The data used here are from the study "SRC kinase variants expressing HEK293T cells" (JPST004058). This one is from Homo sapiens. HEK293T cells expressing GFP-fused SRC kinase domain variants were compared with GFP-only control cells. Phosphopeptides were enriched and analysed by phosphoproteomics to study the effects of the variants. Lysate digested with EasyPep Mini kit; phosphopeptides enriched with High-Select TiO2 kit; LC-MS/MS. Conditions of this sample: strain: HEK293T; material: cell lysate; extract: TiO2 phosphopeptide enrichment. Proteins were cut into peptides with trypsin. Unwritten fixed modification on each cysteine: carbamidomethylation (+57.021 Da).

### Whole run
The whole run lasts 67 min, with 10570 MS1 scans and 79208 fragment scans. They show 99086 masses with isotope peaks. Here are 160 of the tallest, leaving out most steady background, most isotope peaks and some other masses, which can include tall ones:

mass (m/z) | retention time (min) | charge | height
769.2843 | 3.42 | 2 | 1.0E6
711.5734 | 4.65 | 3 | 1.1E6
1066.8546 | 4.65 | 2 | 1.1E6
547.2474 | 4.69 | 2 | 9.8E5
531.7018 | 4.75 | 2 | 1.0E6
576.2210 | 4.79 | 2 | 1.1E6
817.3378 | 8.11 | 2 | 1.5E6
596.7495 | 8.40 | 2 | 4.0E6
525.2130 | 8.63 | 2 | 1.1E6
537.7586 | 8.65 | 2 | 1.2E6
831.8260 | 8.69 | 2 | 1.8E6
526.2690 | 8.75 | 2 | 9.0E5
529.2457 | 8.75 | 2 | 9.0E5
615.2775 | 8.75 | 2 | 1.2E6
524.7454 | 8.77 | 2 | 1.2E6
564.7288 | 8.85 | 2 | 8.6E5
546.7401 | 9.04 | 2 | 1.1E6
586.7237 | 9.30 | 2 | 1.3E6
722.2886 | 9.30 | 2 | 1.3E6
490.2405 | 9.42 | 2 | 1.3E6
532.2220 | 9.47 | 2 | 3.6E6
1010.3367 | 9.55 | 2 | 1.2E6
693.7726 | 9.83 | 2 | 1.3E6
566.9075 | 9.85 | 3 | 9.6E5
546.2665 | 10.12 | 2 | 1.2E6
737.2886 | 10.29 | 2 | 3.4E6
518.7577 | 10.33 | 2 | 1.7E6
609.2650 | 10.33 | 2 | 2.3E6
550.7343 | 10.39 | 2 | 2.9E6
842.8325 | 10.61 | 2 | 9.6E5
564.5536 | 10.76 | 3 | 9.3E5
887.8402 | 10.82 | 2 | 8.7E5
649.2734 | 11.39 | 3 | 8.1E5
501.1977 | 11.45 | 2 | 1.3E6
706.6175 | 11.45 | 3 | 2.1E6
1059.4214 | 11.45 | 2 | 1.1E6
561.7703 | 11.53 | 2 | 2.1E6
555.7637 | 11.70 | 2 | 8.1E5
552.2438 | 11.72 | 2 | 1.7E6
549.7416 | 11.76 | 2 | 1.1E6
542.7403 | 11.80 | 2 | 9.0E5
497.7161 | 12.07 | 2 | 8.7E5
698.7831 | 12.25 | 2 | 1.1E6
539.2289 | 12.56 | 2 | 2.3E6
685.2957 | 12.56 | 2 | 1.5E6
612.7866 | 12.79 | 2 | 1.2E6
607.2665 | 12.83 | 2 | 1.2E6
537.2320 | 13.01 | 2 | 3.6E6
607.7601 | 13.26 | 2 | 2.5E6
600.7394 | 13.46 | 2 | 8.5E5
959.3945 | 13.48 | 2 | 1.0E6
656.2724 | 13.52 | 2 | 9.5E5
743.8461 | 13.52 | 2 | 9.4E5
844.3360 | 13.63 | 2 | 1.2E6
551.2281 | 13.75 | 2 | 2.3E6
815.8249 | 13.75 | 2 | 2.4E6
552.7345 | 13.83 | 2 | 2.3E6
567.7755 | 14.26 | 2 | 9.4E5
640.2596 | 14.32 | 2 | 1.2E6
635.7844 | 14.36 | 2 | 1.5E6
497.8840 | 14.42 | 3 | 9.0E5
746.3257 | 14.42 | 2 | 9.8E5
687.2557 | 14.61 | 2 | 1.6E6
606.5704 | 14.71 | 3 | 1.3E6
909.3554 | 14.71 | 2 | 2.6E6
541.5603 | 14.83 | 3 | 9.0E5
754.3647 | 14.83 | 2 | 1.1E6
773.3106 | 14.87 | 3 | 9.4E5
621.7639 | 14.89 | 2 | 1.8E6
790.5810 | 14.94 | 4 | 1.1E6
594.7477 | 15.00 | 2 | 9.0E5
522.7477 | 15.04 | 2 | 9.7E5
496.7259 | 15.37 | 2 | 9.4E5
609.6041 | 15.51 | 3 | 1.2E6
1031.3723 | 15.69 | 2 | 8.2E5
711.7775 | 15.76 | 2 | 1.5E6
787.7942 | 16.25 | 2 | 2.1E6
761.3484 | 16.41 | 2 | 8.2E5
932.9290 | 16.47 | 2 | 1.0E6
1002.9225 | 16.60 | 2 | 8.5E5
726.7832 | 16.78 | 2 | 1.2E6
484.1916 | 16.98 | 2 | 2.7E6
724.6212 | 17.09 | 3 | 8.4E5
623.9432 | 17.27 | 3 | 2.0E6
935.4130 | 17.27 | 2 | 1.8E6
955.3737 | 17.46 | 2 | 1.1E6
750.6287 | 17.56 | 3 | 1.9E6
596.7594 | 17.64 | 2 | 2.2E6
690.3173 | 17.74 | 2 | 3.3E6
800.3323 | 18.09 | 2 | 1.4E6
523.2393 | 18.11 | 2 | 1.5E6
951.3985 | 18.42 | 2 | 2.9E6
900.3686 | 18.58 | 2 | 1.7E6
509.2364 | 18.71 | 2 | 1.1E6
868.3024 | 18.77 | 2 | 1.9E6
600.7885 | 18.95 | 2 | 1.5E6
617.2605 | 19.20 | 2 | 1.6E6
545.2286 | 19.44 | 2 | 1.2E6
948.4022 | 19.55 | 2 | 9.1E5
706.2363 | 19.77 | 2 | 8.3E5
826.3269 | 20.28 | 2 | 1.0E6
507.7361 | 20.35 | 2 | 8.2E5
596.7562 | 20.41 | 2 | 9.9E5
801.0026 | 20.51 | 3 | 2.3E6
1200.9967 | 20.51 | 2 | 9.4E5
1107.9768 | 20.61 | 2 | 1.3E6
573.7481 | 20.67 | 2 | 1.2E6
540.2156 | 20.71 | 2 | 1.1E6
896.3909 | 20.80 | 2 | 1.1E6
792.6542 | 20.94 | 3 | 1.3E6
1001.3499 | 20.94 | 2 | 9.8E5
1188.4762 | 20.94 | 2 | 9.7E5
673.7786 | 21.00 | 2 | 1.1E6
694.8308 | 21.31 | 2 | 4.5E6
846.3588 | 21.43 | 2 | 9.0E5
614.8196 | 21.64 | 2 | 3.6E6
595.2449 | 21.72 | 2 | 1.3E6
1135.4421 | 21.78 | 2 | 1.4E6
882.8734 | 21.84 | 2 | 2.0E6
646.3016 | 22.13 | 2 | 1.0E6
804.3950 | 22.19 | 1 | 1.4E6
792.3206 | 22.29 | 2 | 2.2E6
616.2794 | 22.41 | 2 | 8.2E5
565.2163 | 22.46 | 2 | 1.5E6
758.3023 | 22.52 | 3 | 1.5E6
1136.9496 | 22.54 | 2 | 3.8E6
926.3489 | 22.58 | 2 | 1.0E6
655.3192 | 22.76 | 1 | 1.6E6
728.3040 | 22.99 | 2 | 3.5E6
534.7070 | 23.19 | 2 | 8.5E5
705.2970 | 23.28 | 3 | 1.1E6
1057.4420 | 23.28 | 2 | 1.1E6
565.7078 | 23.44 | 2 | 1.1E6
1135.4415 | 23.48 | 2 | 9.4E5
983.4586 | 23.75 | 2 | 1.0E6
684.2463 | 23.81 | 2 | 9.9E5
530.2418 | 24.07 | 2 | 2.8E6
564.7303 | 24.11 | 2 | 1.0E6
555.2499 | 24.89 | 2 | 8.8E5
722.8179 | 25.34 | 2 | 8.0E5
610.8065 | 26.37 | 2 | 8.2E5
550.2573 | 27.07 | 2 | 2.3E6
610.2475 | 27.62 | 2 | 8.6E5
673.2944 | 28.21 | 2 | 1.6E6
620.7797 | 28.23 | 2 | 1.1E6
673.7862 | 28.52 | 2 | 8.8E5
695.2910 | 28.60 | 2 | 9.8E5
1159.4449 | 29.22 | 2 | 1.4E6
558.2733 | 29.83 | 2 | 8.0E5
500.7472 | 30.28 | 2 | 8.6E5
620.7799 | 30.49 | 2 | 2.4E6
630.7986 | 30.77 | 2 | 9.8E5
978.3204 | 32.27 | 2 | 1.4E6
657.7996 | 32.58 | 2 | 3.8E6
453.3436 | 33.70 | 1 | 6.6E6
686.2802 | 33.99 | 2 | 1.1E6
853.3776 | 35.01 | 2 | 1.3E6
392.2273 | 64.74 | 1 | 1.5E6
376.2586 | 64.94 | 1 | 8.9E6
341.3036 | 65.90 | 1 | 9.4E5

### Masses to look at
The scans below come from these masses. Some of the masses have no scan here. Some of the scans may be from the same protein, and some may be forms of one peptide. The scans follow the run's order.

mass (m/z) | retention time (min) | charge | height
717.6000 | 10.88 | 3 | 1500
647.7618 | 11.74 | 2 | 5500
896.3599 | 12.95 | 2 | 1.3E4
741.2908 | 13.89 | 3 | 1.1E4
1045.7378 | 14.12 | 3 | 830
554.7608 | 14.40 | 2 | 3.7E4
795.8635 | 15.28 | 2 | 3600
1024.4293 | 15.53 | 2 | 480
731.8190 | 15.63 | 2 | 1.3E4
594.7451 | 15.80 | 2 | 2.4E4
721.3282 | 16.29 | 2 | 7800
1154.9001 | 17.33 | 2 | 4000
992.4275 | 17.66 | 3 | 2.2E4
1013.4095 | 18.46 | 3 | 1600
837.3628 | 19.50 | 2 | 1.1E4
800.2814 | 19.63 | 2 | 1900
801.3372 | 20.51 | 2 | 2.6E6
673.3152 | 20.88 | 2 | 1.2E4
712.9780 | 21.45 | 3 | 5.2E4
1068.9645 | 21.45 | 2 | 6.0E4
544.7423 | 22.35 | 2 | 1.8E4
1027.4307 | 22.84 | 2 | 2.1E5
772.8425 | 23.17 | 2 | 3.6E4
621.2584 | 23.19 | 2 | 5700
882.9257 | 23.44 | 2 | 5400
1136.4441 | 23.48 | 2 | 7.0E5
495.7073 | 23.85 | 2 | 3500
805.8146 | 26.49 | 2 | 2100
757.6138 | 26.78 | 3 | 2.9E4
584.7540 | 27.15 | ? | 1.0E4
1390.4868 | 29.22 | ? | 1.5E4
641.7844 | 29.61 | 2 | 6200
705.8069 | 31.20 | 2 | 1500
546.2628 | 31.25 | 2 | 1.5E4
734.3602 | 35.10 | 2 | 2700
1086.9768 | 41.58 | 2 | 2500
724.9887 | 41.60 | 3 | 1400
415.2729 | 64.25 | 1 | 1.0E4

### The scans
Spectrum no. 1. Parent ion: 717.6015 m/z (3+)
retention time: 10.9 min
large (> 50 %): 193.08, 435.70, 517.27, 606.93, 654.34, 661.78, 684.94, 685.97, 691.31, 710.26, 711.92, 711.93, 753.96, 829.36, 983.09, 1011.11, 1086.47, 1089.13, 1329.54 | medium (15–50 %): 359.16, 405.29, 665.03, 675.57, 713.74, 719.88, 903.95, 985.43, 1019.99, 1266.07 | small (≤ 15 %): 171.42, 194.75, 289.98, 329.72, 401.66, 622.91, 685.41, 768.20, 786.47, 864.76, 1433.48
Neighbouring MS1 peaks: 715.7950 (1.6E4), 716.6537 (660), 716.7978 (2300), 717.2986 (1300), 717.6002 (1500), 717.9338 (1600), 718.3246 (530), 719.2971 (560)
Matched peaks:
  517.27 y4
  654.34 y5 +H
  435.70 y7^2+ +SE
  985.43 y8 +D
  1086.47 y9 +T
  684.94 prec-H3PO4^3+
  711.92 prec-NH3^3+
Match: DSGHEES(ph)DQTDSEHDVQR - about even or DS(ph)GHEESDQTDSEHDVQR - about even
Source protein: Protocadherin-19 (PCDH19, Q8TAB3)

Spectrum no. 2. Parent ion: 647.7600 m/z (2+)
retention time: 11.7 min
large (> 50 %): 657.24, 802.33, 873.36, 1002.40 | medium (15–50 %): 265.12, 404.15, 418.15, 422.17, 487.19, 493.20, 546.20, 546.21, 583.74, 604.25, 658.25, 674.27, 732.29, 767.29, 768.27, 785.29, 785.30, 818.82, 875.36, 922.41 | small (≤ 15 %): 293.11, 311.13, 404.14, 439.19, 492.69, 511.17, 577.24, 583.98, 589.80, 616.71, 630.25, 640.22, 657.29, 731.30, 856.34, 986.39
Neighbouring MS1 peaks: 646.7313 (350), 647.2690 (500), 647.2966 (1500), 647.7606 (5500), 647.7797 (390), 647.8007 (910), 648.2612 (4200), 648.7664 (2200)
Matched peaks:
  418.15 y2 +Y(ph)R
  546.20 y3 +Q
  674.27 y4 +Q
  802.33 y5 +Q
  873.36 y6 +A
  1002.40 y7 +E
  493.20 b4
  657.24 y4-NH3
  785.30 y5-NH3
  856.34 y6-NH3
  404.14 b3-H2O
  731.30 b6-H2O
  732.29 b6-NH3
  265.12 a2
Match: EYEAQQQY(ph)R - almost certain
Source protein: ATP-binding cassette sub-family F member 3 (ABCF3, Q9NUQ8)

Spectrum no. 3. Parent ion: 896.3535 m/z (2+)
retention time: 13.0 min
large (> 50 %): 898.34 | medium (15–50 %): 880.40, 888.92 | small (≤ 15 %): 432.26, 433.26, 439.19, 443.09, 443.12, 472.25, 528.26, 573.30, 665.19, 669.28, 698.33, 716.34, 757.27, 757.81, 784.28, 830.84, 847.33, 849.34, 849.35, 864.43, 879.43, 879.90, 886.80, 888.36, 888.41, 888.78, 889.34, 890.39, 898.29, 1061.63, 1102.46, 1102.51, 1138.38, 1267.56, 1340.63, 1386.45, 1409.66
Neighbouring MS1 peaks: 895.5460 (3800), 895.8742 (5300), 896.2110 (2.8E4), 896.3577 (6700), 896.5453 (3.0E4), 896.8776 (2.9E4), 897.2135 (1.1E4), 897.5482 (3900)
Matched peaks:
  472.25 y4
  573.30 y5 +T
Match: DYNGLNQCS(ph)STTHSK - less likely or DYNGLNQCSS(ph)TTHSK - less likely or DY(ph)NGLNQCSSTTHSK - less likely
Source protein: Zinc finger protein 195 (ZNF195, O14628), if the peptide is right

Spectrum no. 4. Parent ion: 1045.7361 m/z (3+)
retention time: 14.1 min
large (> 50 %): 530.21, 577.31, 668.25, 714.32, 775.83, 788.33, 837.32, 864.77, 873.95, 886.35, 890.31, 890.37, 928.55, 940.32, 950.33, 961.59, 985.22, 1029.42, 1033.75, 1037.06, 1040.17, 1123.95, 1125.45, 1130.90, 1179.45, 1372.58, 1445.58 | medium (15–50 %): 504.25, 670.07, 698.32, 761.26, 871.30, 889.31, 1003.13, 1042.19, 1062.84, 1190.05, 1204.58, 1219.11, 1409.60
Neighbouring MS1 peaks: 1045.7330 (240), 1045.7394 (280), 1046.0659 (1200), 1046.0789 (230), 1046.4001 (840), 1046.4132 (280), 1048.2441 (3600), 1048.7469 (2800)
Matched peaks:
  504.25 y5
  1445.58 y13
  1123.95 y20^2+
  761.26 b6
  889.31 b7 +Q
  1179.45 y21-NH3^2+
  871.30 b7-H2O
Match: QSSY(ph)SQQPYNNQGQQQNMES(ph)SGSQGGR - less likely or QSSY(ph)SQQPYNNQGQQQNMESS(ph)GSQGGR - less likely or QSSY(ph)SQQPY(ph)NNQGQQQNMESSGSQGGR - less likely
Source protein: TATA-binding protein-associated factor 2N (TAF15, Q92804), if the peptide is right

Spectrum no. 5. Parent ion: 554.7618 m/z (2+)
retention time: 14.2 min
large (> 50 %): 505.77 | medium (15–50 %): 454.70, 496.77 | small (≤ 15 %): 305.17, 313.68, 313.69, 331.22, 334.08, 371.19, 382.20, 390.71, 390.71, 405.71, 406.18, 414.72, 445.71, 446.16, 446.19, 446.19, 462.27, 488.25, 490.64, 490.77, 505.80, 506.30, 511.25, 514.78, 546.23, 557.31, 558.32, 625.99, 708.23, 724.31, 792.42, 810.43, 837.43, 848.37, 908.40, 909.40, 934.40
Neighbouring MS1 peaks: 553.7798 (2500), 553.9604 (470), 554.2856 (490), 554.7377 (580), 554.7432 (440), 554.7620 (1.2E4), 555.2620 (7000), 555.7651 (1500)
Matched peaks:
  331.22 y2 +RR
  557.31 y4 +PE
  724.31 y5 +S(ph)
  406.18 y6^2+ +S
  908.40 y7 +P
  454.70 y7^2+
  511.25 y8^2+ +L
  934.40 b8
  313.68 y5-H3PO4^2+
  810.43 y7-H3PO4
  405.71 y7-H3PO4^2+
  446.19 y7-NH3^2+
  505.77 prec-H3PO4^2+
Match: SLPSS(ph)PERR - highly likely
Source protein: Protein phosphatase 1 regulatory subunit 3D (PPP1R3D, O95685)

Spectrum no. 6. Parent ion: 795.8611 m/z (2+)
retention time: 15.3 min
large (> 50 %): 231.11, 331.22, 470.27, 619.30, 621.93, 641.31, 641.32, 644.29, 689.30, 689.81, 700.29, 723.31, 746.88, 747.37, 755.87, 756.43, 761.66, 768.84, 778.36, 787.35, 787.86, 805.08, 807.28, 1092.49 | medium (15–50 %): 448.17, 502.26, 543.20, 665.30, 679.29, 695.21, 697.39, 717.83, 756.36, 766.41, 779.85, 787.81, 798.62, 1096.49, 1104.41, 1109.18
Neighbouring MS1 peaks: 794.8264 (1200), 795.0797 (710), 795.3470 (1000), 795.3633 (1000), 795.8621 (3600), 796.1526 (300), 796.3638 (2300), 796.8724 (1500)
Matched peaks:
  470.27 b4
  697.39 b6 +QV
  679.29 b11^2+
  1104.41 y9-NH3
  766.41 b7-H3PO4
  1096.49 b9-H2O
  746.88 prec-H3PO4^2+
  787.35 prec-NH3^2+
  787.86 prec-NH3^2+ isotope
Match: RLAEQVS(ph)SYNESK - about even or RLAEQVSS(ph)YNESK - less likely or RLAEQVSSY(ph)NESK - less likely
Source protein: GPALPP motifs-containing protein 1 (GPALPP1, Q8IXQ4)

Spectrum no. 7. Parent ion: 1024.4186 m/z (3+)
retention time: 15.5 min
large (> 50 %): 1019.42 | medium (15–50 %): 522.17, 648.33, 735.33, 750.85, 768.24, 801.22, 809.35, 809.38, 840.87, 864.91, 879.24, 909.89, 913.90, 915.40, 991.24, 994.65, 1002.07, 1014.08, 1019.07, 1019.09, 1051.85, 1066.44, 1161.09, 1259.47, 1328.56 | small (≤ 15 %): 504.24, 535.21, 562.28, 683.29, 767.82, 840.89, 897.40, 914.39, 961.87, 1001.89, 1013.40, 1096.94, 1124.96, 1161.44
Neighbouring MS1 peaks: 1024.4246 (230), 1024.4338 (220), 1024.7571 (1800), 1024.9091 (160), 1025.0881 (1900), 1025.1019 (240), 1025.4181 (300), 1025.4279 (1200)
Matched peaks:
  504.24 y5
  735.33 y8 +SSG
  809.35 b7
  535.21 b5-H2O
Match: QSSYSQQPY(ph)NNQGQQQNM(ox)ESSGSQGGR - less likely or QSSYSQQPYNNQGQQQNM(ox)ESS(ph)GSQGGR - less likely or QSSYSQQPYNNQGQQQNM(ox)ES(ph)SGSQGGR - less likely
Source protein: TATA-binding protein-associated factor 2N (TAF15, Q92804), if the peptide is right

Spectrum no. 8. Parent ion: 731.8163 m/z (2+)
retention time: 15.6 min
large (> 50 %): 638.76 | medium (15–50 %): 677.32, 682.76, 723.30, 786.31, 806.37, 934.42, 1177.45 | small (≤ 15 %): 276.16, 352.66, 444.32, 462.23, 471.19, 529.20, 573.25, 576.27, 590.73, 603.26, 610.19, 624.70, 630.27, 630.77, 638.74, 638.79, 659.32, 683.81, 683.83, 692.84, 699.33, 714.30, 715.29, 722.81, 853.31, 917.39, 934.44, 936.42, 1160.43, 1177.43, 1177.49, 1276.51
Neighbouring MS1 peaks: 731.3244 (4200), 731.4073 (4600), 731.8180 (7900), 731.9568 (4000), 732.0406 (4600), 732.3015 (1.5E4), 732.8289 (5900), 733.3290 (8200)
Matched peaks:
  276.16 y2 +TR
  462.23 y4 +GE
  576.27 y5 +N
  677.32 y6 +T
  806.37 y7 +E
  934.42 y8 +Q
  1177.45 y9 +Y(ph)
  1276.51 y10 +V
  638.76 y10^2+
  529.20 b4
  786.31 b6 +QE
  659.32 y6-H2O
  917.39 y8-NH3
  1160.43 y9-NH3
  722.81 prec-H2O^2+
  723.30 prec-NH3^2+
Match: SVVY(ph)QETNGETR - almost certain
Source protein: Phosphoribosyl pyrophosphate synthase-associated protein 1 (PRPSAP1, Q14558)

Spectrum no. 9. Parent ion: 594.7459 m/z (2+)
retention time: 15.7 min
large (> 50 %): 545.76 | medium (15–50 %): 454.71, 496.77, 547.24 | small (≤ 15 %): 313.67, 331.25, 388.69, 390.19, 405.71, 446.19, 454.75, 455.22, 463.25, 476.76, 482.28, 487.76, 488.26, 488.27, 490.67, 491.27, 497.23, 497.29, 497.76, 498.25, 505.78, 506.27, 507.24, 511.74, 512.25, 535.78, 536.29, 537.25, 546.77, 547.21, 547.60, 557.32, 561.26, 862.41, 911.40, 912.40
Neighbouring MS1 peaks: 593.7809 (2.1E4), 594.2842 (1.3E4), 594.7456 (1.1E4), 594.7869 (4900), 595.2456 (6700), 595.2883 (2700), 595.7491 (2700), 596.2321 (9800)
Matched peaks:
  557.32 y4
  454.71 y7^2+ +PSS(ph)
  313.67 y5-H3PO4^2+
  405.71 y7-H3PO4^2+
  446.19 y7-NH3^2+
  545.76 prec-H3PO4^2+
Match: S(ph)LPSS(ph)PERR - highly likely or S(ph)LPS(ph)SPERR - less likely
Source protein: Protein phosphatase 1 regulatory subunit 3D (PPP1R3D, O95685)

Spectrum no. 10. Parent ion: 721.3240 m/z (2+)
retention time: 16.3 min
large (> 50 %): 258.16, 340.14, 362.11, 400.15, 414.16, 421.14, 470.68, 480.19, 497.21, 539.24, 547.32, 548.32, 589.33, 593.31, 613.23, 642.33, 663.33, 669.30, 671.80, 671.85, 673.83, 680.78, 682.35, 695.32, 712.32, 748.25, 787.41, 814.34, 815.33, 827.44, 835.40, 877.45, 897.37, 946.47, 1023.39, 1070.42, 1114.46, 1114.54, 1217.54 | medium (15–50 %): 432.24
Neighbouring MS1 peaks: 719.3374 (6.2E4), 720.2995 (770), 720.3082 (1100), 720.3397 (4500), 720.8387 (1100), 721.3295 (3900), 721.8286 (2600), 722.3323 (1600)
Matched peaks:
  589.33 y5
  1217.54 y10
  497.21 b5
  470.68 b8^2+ +LY(ph)S
  814.34 y6-H2O
  815.33 y6-NH3
  669.30 y11-NH3^2+
  480.19 b5-NH3
  712.32 prec-H2O^2+
Match: SHNSALY(ph)SQVQK - more likely than not or SHNS(ph)ALYSQVQK - less likely or S(ph)HNSALYSQVQK - less likely
Source protein: Docking protein 1 (DOK1, Q99704)

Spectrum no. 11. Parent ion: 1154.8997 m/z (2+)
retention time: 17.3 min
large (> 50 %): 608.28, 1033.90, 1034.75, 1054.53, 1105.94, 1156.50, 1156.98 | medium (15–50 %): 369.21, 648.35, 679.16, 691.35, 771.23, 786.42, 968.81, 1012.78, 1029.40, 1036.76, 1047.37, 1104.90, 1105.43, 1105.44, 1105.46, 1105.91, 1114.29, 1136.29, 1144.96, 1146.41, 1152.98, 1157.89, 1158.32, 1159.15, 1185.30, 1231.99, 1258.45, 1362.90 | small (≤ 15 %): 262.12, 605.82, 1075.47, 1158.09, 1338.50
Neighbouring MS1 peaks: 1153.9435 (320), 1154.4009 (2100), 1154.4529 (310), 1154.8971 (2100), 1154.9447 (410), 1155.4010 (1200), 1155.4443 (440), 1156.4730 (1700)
Matched peaks: nothing assigned
Match: unknown

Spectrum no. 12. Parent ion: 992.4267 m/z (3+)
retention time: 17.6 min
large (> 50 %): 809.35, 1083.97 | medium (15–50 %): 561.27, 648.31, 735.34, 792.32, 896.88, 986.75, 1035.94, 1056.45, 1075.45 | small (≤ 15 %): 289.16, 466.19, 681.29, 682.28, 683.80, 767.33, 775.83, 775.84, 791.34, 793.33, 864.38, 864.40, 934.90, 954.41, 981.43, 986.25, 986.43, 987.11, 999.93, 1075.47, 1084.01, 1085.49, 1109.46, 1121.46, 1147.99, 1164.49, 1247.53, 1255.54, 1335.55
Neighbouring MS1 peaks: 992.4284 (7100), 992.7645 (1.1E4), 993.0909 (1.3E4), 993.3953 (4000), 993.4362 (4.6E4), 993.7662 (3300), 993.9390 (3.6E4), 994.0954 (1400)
Matched peaks:
  289.16 y3 +GGR
  561.27 y6 +GSQ
  648.31 y7 +S
  735.34 y8 +S
  864.38 y9 +E
  1109.46 y11 +NM
  775.84 y15^2+
  896.88 y17^2+ +NQ
  1083.97 y20^2+ +PYN
  1147.99 y21^2+ +Q
  1255.54 y23^2+ +SQ
  466.19 b4
  681.29 b6 +SQ
  809.35 b7 +Q
  767.33 y15-NH3^2+
  1075.45 y20-NH3^2+
  791.34 b7-H2O
  792.32 b7-NH3
  986.43 prec-H2O^3+
  986.75 prec-NH3^3+
Match: QSSYSQQPYNNQGQQQNMESSGSQGGR - highly likely
Source protein: TATA-binding protein-associated factor 2N (TAF15, Q92804)

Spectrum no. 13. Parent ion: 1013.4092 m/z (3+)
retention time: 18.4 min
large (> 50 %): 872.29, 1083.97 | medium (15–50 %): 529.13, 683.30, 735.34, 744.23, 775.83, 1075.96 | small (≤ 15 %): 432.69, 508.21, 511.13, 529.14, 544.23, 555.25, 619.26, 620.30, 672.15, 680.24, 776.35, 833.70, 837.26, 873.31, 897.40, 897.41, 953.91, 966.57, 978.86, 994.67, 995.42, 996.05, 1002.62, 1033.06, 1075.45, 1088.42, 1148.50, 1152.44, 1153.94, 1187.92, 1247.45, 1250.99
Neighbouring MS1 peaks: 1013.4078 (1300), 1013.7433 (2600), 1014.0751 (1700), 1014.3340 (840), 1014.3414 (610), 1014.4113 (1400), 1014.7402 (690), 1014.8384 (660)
Relative to scan 12, this peptide measures about 62.95 Da heavier. Recurring here: that scan's y8, y15^2+ and y20^2+. Shifted by that mass: that scan's b4 to 529.13, b6 to 744.23, b7 to 872.29.
Matched peaks:
  735.34 y8
  432.69 y9^2+ +E
  995.42 y10 +M
  555.25 y11^2+ +N
  619.26 y12^2+ +Q
  683.30 y13^2+ +Q
  775.83 y15^2+ +GQ
  953.91 y18^2+ +NNQ
  1083.97 y20^2+ +PY
  529.13 b4
  744.23 b6 +SQ
  872.29 b7 +Q
  1075.45 y20-NH3^2+
  511.13 b4-H2O
Match: (pyro)-QSSY(ph)SQQPYNNQGQQQNMESSGSQGGR - highly likely
Source protein: TATA-binding protein-associated factor 2N (TAF15, Q92804)

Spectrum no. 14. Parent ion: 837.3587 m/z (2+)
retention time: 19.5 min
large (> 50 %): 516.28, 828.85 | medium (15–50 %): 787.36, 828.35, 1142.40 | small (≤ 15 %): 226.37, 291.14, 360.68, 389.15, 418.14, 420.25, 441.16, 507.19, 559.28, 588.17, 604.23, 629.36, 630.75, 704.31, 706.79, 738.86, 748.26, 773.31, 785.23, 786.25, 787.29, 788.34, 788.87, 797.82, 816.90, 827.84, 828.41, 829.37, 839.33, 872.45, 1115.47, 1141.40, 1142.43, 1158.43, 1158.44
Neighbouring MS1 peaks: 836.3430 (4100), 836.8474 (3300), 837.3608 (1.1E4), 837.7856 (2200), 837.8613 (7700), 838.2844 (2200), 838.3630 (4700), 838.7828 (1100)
Matched peaks:
  516.28 y5
  629.36 y6 +I
  872.45 y8 +EN
  1115.47 y9 +Y(ph)
  1158.43 b9
  441.16 b4-NH3
  785.23 b6-NH3
  1141.40 b9-NH3
  828.35 prec-H2O^2+
  588.17 TY(ph)EN internal
  828.85 prec-H2O^2+ isotope
Match: QAEETY(ph)ENIPGQSK - highly likely
Source protein: Importin-5 (IPO5, O00410)

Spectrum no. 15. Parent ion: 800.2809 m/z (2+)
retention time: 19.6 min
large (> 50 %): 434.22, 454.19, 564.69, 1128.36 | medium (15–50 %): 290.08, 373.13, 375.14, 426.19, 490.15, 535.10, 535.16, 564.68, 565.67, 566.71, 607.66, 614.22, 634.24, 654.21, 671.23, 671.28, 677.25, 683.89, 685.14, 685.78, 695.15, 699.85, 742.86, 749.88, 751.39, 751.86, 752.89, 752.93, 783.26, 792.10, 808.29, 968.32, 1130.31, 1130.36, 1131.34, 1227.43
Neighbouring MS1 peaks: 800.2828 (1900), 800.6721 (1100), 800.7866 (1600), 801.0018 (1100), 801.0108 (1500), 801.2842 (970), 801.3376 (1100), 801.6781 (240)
Matched peaks:
  434.22 y4
  677.25 y5 +Y(ph)
  808.29 y6 +M
  968.32 y7 +C
  1128.36 y8 +C
  564.68 y8^2+
  1227.43 y9 +V
  614.22 y9^2+
  671.23 y10^2+ +N
  373.13 b3 +EEN
  454.19 b4-H2O
  535.10 CMY(ph) internal
Match: EENVCCMY(ph)SAEK - almost certain
Source protein: Homeobox protein Hox-C10 (HOXC10, Q9NYD6)

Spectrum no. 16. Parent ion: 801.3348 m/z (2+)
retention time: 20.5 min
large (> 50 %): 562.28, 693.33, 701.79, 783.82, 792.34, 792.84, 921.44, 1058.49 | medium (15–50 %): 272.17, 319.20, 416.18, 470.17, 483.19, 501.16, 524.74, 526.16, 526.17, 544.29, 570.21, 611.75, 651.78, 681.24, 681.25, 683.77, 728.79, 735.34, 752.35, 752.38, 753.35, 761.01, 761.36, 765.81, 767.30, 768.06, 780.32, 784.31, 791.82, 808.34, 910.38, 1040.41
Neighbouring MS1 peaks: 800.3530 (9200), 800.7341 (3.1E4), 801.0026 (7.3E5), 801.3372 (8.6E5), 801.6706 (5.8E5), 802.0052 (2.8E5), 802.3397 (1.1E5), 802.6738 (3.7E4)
Matched peaks:
  319.20 y3 +TAK
  562.28 y5 +NE
  693.33 y6 +M
  808.34 y7 +D
  921.44 y8 +L
  1058.49 y9 +H
  701.79 y11^2+ +TY(ph)
  765.81 y12^2+ +Q
  681.24 b5
  1040.41 b8 +LDM
  526.17 b4-H2O
  683.77 b11-H2O^2+
  752.35 prec-H3PO4^2+
  792.34 prec-H2O^2+
  792.84 prec-NH3^2+
  416.18 NETA internal
Match: AQTY(ph)HLDMNETAK - highly likely
Source protein: Intraflagellar transport protein 57 homolog (IFT57, Q9NWB7)

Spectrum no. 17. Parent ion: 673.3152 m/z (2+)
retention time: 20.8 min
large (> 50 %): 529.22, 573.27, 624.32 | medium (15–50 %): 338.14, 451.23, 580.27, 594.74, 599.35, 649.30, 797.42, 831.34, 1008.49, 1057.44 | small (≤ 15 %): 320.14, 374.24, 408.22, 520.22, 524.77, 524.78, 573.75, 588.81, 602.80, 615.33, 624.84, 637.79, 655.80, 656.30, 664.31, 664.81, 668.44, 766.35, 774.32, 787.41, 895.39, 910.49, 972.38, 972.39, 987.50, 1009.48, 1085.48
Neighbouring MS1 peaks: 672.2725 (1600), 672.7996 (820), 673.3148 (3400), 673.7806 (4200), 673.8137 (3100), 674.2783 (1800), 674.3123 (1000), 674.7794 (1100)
Matched peaks:
  374.24 y4
  599.35 y6 +PQ
  766.35 y7 +S(ph)
  895.39 y8 +E
  1008.49 y9 +L
  573.27 y10^2+ +H
  637.79 y11^2+ +E
  338.14 b3 +AEH
  451.23 b4 +L
  580.27 b5 +E
  972.38 b8 +S(ph)PQ
  1085.48 b9 +L
  797.42 y8-H3PO4
  910.49 y9-H3PO4
  588.81 y11-H3PO4^2+
  320.14 b3-H2O
  649.30 b6-H3PO4
  987.50 b9-H3PO4
  624.32 prec-H3PO4^2+
  664.31 prec-H2O^2+
Match: AEHLES(ph)PQLGGK - almost certain
Source protein: Homeobox protein Hox-C10 (HOXC10, Q9NYD6)

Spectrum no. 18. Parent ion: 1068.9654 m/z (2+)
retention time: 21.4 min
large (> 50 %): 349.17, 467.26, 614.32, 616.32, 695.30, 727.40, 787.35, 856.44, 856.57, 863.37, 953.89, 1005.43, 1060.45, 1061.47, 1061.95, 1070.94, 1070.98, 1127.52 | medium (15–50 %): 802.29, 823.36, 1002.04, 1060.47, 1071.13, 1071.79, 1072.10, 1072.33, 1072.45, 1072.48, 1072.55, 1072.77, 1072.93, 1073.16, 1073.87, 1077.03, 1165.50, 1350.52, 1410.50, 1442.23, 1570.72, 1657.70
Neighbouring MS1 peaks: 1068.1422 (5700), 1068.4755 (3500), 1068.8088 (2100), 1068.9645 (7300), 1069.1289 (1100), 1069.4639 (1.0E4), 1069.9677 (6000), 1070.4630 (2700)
Matched peaks:
  349.17 y3 +DSK
  695.30 y6 +QSM
  823.36 y7 +Q
  1410.50 y11
  614.32 b5
  727.40 b6 +L
  856.44 b7 +E
  1657.70 b13
  467.26 b4-H2O
  1005.43 b8-H2O
  1060.45 prec-NH3^2+
Match: KINEELES(ph)QYQQSMDSK - highly likely
Source protein: Small acidic protein (SMAP, O00193)

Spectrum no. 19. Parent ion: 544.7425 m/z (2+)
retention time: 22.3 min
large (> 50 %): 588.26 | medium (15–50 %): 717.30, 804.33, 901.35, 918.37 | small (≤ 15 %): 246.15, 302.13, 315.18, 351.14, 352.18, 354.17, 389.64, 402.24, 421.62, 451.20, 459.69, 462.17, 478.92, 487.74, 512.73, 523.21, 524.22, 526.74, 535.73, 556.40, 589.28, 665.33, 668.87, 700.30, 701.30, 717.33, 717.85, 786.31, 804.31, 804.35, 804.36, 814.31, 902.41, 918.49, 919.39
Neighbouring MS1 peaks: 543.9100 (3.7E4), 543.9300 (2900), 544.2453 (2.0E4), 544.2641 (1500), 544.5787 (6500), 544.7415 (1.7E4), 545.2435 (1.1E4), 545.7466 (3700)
Matched peaks:
  588.26 y4
  717.30 y5 +E
  804.33 y6 +S
  918.37 y7 +N
  459.69 y7^2+
  786.31 y6-H2O
  901.35 y7-NH3
  354.17 b4-H2O
  535.73 prec-H2O^2+
Match: GLNSEGLY(ph)R - almost certain
Source protein: N-chimaerin (CHN1, P15882)

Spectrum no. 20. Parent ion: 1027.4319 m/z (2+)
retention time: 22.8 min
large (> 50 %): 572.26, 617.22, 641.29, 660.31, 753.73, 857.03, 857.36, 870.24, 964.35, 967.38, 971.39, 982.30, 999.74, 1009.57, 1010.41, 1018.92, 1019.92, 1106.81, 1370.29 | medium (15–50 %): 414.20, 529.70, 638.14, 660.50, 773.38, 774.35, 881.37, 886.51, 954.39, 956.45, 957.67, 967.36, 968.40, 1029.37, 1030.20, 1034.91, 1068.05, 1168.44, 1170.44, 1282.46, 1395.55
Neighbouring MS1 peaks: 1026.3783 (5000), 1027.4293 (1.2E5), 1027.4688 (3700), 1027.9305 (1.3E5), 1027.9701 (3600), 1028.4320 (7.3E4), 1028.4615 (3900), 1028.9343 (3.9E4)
Matched peaks:
  967.36 y8
  1168.44 y10 +SN
  1282.46 y11 +N
  1395.55 y12 +L
  414.20 b5
  572.26 b7 +GT
  641.29 b8-H2O
  1018.92 prec-NH3^2+
Match: IGGDAGTSLNSNDY(ph)GYGGQK - more likely than not or IGGDAGTSLNSNDYGY(ph)GGQK - less likely
Source protein: Far upstream element-binding protein 1 (FUBP1, Q96AE4)

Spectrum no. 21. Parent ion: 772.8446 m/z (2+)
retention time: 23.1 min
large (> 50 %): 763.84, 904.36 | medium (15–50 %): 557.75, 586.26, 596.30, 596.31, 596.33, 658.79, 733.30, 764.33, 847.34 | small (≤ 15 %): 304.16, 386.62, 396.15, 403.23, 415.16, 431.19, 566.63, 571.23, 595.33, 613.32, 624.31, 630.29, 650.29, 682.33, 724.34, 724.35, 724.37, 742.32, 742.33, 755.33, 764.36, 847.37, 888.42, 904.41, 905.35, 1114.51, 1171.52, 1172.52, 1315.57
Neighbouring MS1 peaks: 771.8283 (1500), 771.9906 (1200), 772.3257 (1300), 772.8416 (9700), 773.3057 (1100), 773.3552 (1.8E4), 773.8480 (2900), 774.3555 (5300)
Matched peaks:
  304.16 y2 +ER
  403.23 y3 +V
  733.30 y5 +SY(ph)
  847.34 y6 +N
  904.36 y7 +G
  1114.51 y9 +PL
  557.75 y9^2+
  1171.52 y10 +G
  586.26 y10^2+
  1315.57 y12 +GS
  431.19 b5
  763.84 prec-H2O^2+
  764.33 prec-NH3^2+
  1172.52 y10 isotope
Match: QTGSGPLGNSY(ph)VER - almost certain
Source protein: Death domain-associated protein 6 (DAXX, Q9UER7)

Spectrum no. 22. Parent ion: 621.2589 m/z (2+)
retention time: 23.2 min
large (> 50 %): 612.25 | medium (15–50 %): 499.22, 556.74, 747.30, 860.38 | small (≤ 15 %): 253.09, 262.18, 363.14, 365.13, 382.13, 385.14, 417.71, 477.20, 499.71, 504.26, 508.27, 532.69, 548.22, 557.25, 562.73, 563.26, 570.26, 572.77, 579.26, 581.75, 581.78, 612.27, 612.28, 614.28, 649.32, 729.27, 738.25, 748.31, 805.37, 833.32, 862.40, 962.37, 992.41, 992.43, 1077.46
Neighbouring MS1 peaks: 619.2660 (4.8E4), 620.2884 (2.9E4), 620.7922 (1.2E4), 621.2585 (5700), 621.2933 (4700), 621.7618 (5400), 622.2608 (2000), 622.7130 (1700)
Matched peaks:
  504.26 y4
  747.30 y5 +Y(ph)
  860.38 y6 +I
  499.22 y7^2+ +H
  556.74 y8^2+ +D
  382.13 b3 +EDH
  738.25 b5 +IY(ph)
  548.22 y8-NH3^2+
  477.20 b4-H2O
  833.32 b6-H2O
  962.37 b7-H2O
  612.25 prec-H2O^2+
  253.09 DH internal
Match: EDHIY(ph)LEDK - almost certain
Source protein: DBF4-type zinc finger-containing protein 2 (ZDBF2, Q9HCK1)

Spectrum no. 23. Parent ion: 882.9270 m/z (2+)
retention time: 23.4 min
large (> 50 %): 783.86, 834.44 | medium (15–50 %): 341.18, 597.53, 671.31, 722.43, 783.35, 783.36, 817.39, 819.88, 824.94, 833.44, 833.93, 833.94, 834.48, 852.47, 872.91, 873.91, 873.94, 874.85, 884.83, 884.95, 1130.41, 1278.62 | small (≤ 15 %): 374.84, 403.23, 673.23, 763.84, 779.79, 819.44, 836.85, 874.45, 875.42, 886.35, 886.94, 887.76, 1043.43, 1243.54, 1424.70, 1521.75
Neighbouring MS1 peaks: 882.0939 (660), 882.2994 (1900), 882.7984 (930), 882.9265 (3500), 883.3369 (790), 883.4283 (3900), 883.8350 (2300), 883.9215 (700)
Matched peaks:
  1043.43 y9
  1243.54 y11 +SL
  783.35 y15^2+
  722.43 b8
  833.44 b9-H2O
  834.44 b9-NH3
  833.94 prec-H3PO4^2+
  873.91 prec-H2O^2+
Match: KAPAGPSLEETSVSS(ph)PK - less likely or KAPAGPSLEETS(ph)VSSPK - less likely or KAPAGPSLEETSVS(ph)SPK - less likely or KAPAGPSLEET(ph)SVSSPK - less likely
Source protein: HEAT repeat-containing protein 6 (HEATR6, Q6AI08), if the peptide is right

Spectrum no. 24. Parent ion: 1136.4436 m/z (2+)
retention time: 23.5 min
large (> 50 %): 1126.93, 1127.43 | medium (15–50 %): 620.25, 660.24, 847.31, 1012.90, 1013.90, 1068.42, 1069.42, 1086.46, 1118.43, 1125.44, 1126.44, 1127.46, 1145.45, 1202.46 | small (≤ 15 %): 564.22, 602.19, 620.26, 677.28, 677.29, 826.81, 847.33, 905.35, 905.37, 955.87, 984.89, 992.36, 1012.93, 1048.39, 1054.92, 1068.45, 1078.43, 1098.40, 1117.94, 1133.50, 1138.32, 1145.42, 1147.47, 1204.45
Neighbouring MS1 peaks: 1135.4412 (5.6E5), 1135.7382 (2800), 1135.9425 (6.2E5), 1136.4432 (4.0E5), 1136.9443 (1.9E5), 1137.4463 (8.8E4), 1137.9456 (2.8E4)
Matched peaks: nothing assigned
Match: no peptide assigned

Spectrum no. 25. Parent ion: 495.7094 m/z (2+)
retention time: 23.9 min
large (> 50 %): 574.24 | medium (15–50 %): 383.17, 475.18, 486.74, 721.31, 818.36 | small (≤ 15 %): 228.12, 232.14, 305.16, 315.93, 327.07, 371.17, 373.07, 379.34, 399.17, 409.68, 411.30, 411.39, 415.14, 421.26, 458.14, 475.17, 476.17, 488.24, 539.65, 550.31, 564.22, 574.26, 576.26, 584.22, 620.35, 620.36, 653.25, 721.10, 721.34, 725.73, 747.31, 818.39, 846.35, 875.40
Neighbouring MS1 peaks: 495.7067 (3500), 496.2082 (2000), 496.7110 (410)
Matched peaks:
  232.14 y2 +GR
  475.17 y3 +Y(ph)
  574.24 y4 +V
  721.31 y5 +F
  818.36 y6 +P
  409.68 y6^2+
  458.14 y3-NH3
  399.17 b4-H2O
Match: DGPFVY(ph)GR - almost certain
Source protein: Dimethyladenosine transferase 1, mitochondrial (TFB1M, Q8WVM0)

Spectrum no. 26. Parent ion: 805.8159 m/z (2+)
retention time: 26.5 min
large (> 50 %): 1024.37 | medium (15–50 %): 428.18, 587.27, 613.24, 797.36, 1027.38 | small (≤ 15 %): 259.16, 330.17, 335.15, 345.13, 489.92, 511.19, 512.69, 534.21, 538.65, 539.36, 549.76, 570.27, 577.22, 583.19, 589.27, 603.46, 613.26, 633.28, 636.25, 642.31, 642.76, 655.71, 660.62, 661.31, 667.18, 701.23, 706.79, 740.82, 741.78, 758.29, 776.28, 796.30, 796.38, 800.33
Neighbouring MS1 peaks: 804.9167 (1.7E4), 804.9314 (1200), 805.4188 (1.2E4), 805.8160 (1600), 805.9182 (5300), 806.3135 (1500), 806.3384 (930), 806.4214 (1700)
Matched peaks:
  335.15 y2 +CR
  613.24 y4 +YD
  1024.37 y7 +PAY(ph)
  512.69 y7^2+
  741.78 y11^2+
  345.13 b4
  587.27 b6 +LE
Match: AGESLEPAY(ph)YDCR - highly likely
Source protein: Homeobox protein Hox-C8 (HOXC8, P31273)

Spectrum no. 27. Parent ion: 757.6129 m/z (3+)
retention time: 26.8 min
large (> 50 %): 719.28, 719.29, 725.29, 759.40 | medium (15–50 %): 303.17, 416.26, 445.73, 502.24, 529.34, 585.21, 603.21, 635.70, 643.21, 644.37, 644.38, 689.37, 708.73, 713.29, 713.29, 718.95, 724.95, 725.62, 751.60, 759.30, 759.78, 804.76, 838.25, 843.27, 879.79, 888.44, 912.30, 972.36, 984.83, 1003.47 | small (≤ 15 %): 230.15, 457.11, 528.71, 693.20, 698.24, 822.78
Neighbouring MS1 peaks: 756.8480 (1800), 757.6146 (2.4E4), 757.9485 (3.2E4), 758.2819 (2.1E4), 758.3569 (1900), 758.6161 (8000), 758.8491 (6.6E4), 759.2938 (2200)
Matched peaks:
  303.17 y2 +QR
  416.26 y3 +L
  529.34 y4 +L
  644.37 y5 +D
  759.40 y6 +D
  888.44 y7 +E
  1003.47 y8 +D
  502.24 y8^2+
  230.15 b2 +KT
  843.27 b7
  984.83 b16^2+
  972.36 y16-H3PO4^2+
  912.30 b8-H3PO4
  643.21 b11-H3PO4^2+
  724.95 prec-H3PO4^3+
  751.60 prec-H2O^3+
  725.29 prec-H3PO4^3+ isotope
Match: KTSS(ph)DDES(ph)EEDEDDLLQR - about even or KTS(ph)SDDES(ph)EEDEDDLLQR - about even or KT(ph)SSDDES(ph)EEDEDDLLQR - less likely or KTS(ph)S(ph)DDESEEDEDDLLQR - less likely
Source protein: U3 small nucleolar RNA-associated protein 18 homolog (UTP18, Q9Y5J1)

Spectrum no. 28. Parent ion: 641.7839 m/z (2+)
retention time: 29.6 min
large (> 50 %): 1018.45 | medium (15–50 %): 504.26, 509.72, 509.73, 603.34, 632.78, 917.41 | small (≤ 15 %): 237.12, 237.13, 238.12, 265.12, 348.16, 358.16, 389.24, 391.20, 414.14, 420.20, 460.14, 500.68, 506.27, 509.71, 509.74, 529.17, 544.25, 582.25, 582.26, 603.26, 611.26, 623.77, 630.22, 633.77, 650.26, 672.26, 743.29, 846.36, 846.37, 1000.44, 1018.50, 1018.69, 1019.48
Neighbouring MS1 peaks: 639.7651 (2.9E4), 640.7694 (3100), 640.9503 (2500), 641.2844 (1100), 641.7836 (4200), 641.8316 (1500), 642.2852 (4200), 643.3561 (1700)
Matched peaks:
  389.24 y3 +LEK
  504.26 y4 +D
  603.34 y5 +V
  846.37 y6 +Y(ph)
  917.41 y7 +A
  1018.45 y8 +T
  509.73 y8^2+
  265.12 b2 +TY
  1000.44 y8-H2O
  582.25 y9-H2O^2+
  348.16 b3-H2O
  237.12 a2
  632.78 prec-H2O^2+
  414.14 AY(ph)V internal
  529.17 AY(ph)VD internal
Match: TYTAY(ph)VDLEK - almost certain
Source protein: Tyrosine--tRNA ligase, cytoplasmic (YARS1, P54577)

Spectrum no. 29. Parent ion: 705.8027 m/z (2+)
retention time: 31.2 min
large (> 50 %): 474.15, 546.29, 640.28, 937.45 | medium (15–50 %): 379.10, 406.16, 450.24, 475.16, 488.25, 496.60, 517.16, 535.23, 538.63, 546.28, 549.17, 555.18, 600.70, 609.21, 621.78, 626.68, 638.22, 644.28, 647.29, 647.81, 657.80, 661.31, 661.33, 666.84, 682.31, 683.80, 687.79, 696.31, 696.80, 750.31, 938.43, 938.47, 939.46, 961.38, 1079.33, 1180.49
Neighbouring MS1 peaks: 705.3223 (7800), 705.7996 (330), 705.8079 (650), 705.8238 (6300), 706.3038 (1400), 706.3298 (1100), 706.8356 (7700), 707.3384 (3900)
Matched peaks:
  546.29 y5
  661.31 y6 +D
  937.45 y8 +YL
  1180.49 y9 +Y(ph)
  640.28 y10^2+ +V
  474.15 b3 +MVY(ph)
  644.28 y6-NH3
  696.80 prec-H2O^2+
Match: MVY(ph)YLDPSSQK - almost certain
Source protein: N-alpha-acetyltransferase 15, NatA auxiliary subunit (NAA15, Q9BXJ9)

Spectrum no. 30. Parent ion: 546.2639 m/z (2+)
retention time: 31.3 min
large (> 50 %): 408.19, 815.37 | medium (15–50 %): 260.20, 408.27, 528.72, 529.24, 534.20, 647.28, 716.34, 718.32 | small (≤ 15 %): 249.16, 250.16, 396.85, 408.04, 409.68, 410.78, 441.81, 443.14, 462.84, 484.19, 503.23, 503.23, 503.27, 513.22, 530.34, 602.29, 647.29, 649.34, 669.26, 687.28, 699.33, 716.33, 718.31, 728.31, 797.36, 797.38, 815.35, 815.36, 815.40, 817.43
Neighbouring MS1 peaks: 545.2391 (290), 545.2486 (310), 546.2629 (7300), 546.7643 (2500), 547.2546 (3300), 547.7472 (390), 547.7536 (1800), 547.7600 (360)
Matched peaks:
  534.20 y4
  647.28 y5 +L
  718.32 y6 +A
  815.37 y7 +P
  408.19 y7^2+
  797.36 y7-H2O
  669.26 PALGY(ph)S internal
Match: YLPALGY(ph)SK - almost certain
Source protein: Tyrosine--tRNA ligase, cytoplasmic (YARS1, P54577)

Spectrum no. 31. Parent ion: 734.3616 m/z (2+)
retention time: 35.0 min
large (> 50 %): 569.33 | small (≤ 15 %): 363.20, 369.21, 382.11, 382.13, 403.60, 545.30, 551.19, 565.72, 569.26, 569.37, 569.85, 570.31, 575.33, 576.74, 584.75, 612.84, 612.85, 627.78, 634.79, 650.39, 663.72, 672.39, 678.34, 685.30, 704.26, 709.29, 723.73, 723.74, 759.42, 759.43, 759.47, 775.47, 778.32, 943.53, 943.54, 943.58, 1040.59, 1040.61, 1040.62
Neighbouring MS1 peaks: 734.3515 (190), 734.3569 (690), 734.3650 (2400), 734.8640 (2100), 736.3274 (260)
Matched peaks:
  575.33 y5
  672.39 y6 +P
  759.43 y7 +S
  943.54 y9 +AI
  1040.61 y10 +P
  569.33 y11^2+ +P
  709.29 b6
  778.32 b7-H2O
Match: YS(ph)PPAISPLVSEK - highly likely or Y(ph)SPPAISPLVSEK - less likely
Source protein: Ubiquitin carboxyl-terminal hydrolase 10 (USP10, Q14694)

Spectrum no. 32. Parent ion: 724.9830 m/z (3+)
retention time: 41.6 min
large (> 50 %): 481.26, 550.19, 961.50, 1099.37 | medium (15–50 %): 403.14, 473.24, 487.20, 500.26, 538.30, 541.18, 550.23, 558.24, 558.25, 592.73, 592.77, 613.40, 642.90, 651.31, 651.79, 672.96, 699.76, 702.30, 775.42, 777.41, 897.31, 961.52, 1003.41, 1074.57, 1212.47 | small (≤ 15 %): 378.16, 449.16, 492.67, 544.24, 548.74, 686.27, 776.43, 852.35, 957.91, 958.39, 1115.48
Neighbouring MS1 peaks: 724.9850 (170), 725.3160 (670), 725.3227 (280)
Matched peaks:
  775.42 y7
  961.50 y8 +W
  481.26 y8^2+
  1074.57 y9 +I
  672.96 y18^3+
  500.26 b5
  897.31 b8 +S(ph)DD
  449.16 b8^2+
  492.67 b9^2+ +S
  1099.37 b10 +D
  550.19 b10^2+
  1212.47 b11 +I
  699.76 b12^2+ +W
  541.18 b10-H2O^2+
Match: RGTGQS(ph)DDSDIWDDTALIK - highly likely
Source protein: Survival motor neuron protein (SMN1, Q16637)

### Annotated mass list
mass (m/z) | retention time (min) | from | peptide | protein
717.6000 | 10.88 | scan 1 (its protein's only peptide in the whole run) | DSGHEES(ph)DQTDSEHDVQR (site uncertain) | PCDH19 (rests on one peptide)
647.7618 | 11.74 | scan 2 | EYEAQQQY(ph)R | ABCF3
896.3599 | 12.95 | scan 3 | DYNGLNQCS(ph)STTHSK (only a guess) | ZNF195, if the peptide is right
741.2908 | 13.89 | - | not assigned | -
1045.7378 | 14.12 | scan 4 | QSSY(ph)SQQPYNNQGQQQNMES(ph)SGSQGGR (only a guess) | TAF15, if the peptide is right
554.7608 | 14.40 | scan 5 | SLPSS(ph)PERR | PPP1R3D
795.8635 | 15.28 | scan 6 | RLAEQVS(ph)SYNESK (site uncertain) | GPALPP1
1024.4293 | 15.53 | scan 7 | QSSYSQQPY(ph)NNQGQQQNM(ox)ESSGSQGGR (only a guess) | TAF15, if the peptide is right
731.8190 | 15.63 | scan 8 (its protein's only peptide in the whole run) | SVVY(ph)QETNGETR | PRPSAP1 (rests on one peptide)
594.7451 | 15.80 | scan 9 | S(ph)LPSS(ph)PERR (site uncertain) | PPP1R3D
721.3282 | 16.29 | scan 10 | SHNSALY(ph)SQVQK (site uncertain) | DOK1
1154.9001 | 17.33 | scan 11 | not assigned | -
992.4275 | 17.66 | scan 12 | QSSYSQQPYNNQGQQQNMESSGSQGGR | TAF15
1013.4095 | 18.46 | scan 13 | (pyro)-QSSY(ph)SQQPYNNQGQQQNMESSGSQGGR | TAF15
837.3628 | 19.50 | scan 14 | QAEETY(ph)ENIPGQSK | IPO5
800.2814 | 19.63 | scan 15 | EENVCCMY(ph)SAEK | HOXC10
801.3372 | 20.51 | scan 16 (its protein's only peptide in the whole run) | AQTY(ph)HLDMNETAK | IFT57 (rests on one peptide)
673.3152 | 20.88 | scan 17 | AEHLES(ph)PQLGGK | HOXC10
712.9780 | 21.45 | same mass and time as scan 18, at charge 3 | KINEELES(ph)QYQQSMDSK | SMAP
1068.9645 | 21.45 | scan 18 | KINEELES(ph)QYQQSMDSK | SMAP
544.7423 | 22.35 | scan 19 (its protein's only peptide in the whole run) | GLNSEGLY(ph)R | CHN1 (rests on one peptide)
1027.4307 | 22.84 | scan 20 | IGGDAGTSLNSNDY(ph)GYGGQK (site uncertain) | FUBP1
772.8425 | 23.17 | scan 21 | QTGSGPLGNSY(ph)VER | DAXX
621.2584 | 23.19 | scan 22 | EDHIY(ph)LEDK | ZDBF2
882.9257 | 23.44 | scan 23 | KAPAGPSLEETSVSS(ph)PK (only a guess) | HEATR6, if the peptide is right
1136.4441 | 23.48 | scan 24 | not assigned | -
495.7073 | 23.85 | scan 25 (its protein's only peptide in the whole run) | DGPFVY(ph)GR | TFB1M (rests on one peptide)
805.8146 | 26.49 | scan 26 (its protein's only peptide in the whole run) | AGESLEPAY(ph)YDCR | HOXC8 (rests on one peptide)
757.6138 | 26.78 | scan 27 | KTSS(ph)DDES(ph)EEDEDDLLQR (site uncertain) | UTP18
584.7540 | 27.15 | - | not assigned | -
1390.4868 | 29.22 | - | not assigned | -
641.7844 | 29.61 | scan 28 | TYTAY(ph)VDLEK | YARS1
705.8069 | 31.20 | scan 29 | MVY(ph)YLDPSSQK | NAA15
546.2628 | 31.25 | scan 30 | YLPALGY(ph)SK | YARS1
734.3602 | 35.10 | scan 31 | YS(ph)PPAISPLVSEK (site uncertain) | USP10
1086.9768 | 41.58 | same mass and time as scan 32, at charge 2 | RGTGQS(ph)DDSDIWDDTALIK | SMN1
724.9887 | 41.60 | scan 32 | RGTGQS(ph)DDSDIWDDTALIK | SMN1
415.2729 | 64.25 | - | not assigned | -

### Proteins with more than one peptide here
- Scans 15 and 17: 2 peptides of Homeobox protein Hox-C10 (HOXC10, Q9NYD6). These scans cover residues 107-118 and 184-195 of its 342 residues.
- Scans 28 and 30: 2 peptides of Tyrosine--tRNA ligase, cytoplasmic (YARS1, P54577). These scans cover residues 198-206 and 288-297 of its 528 residues.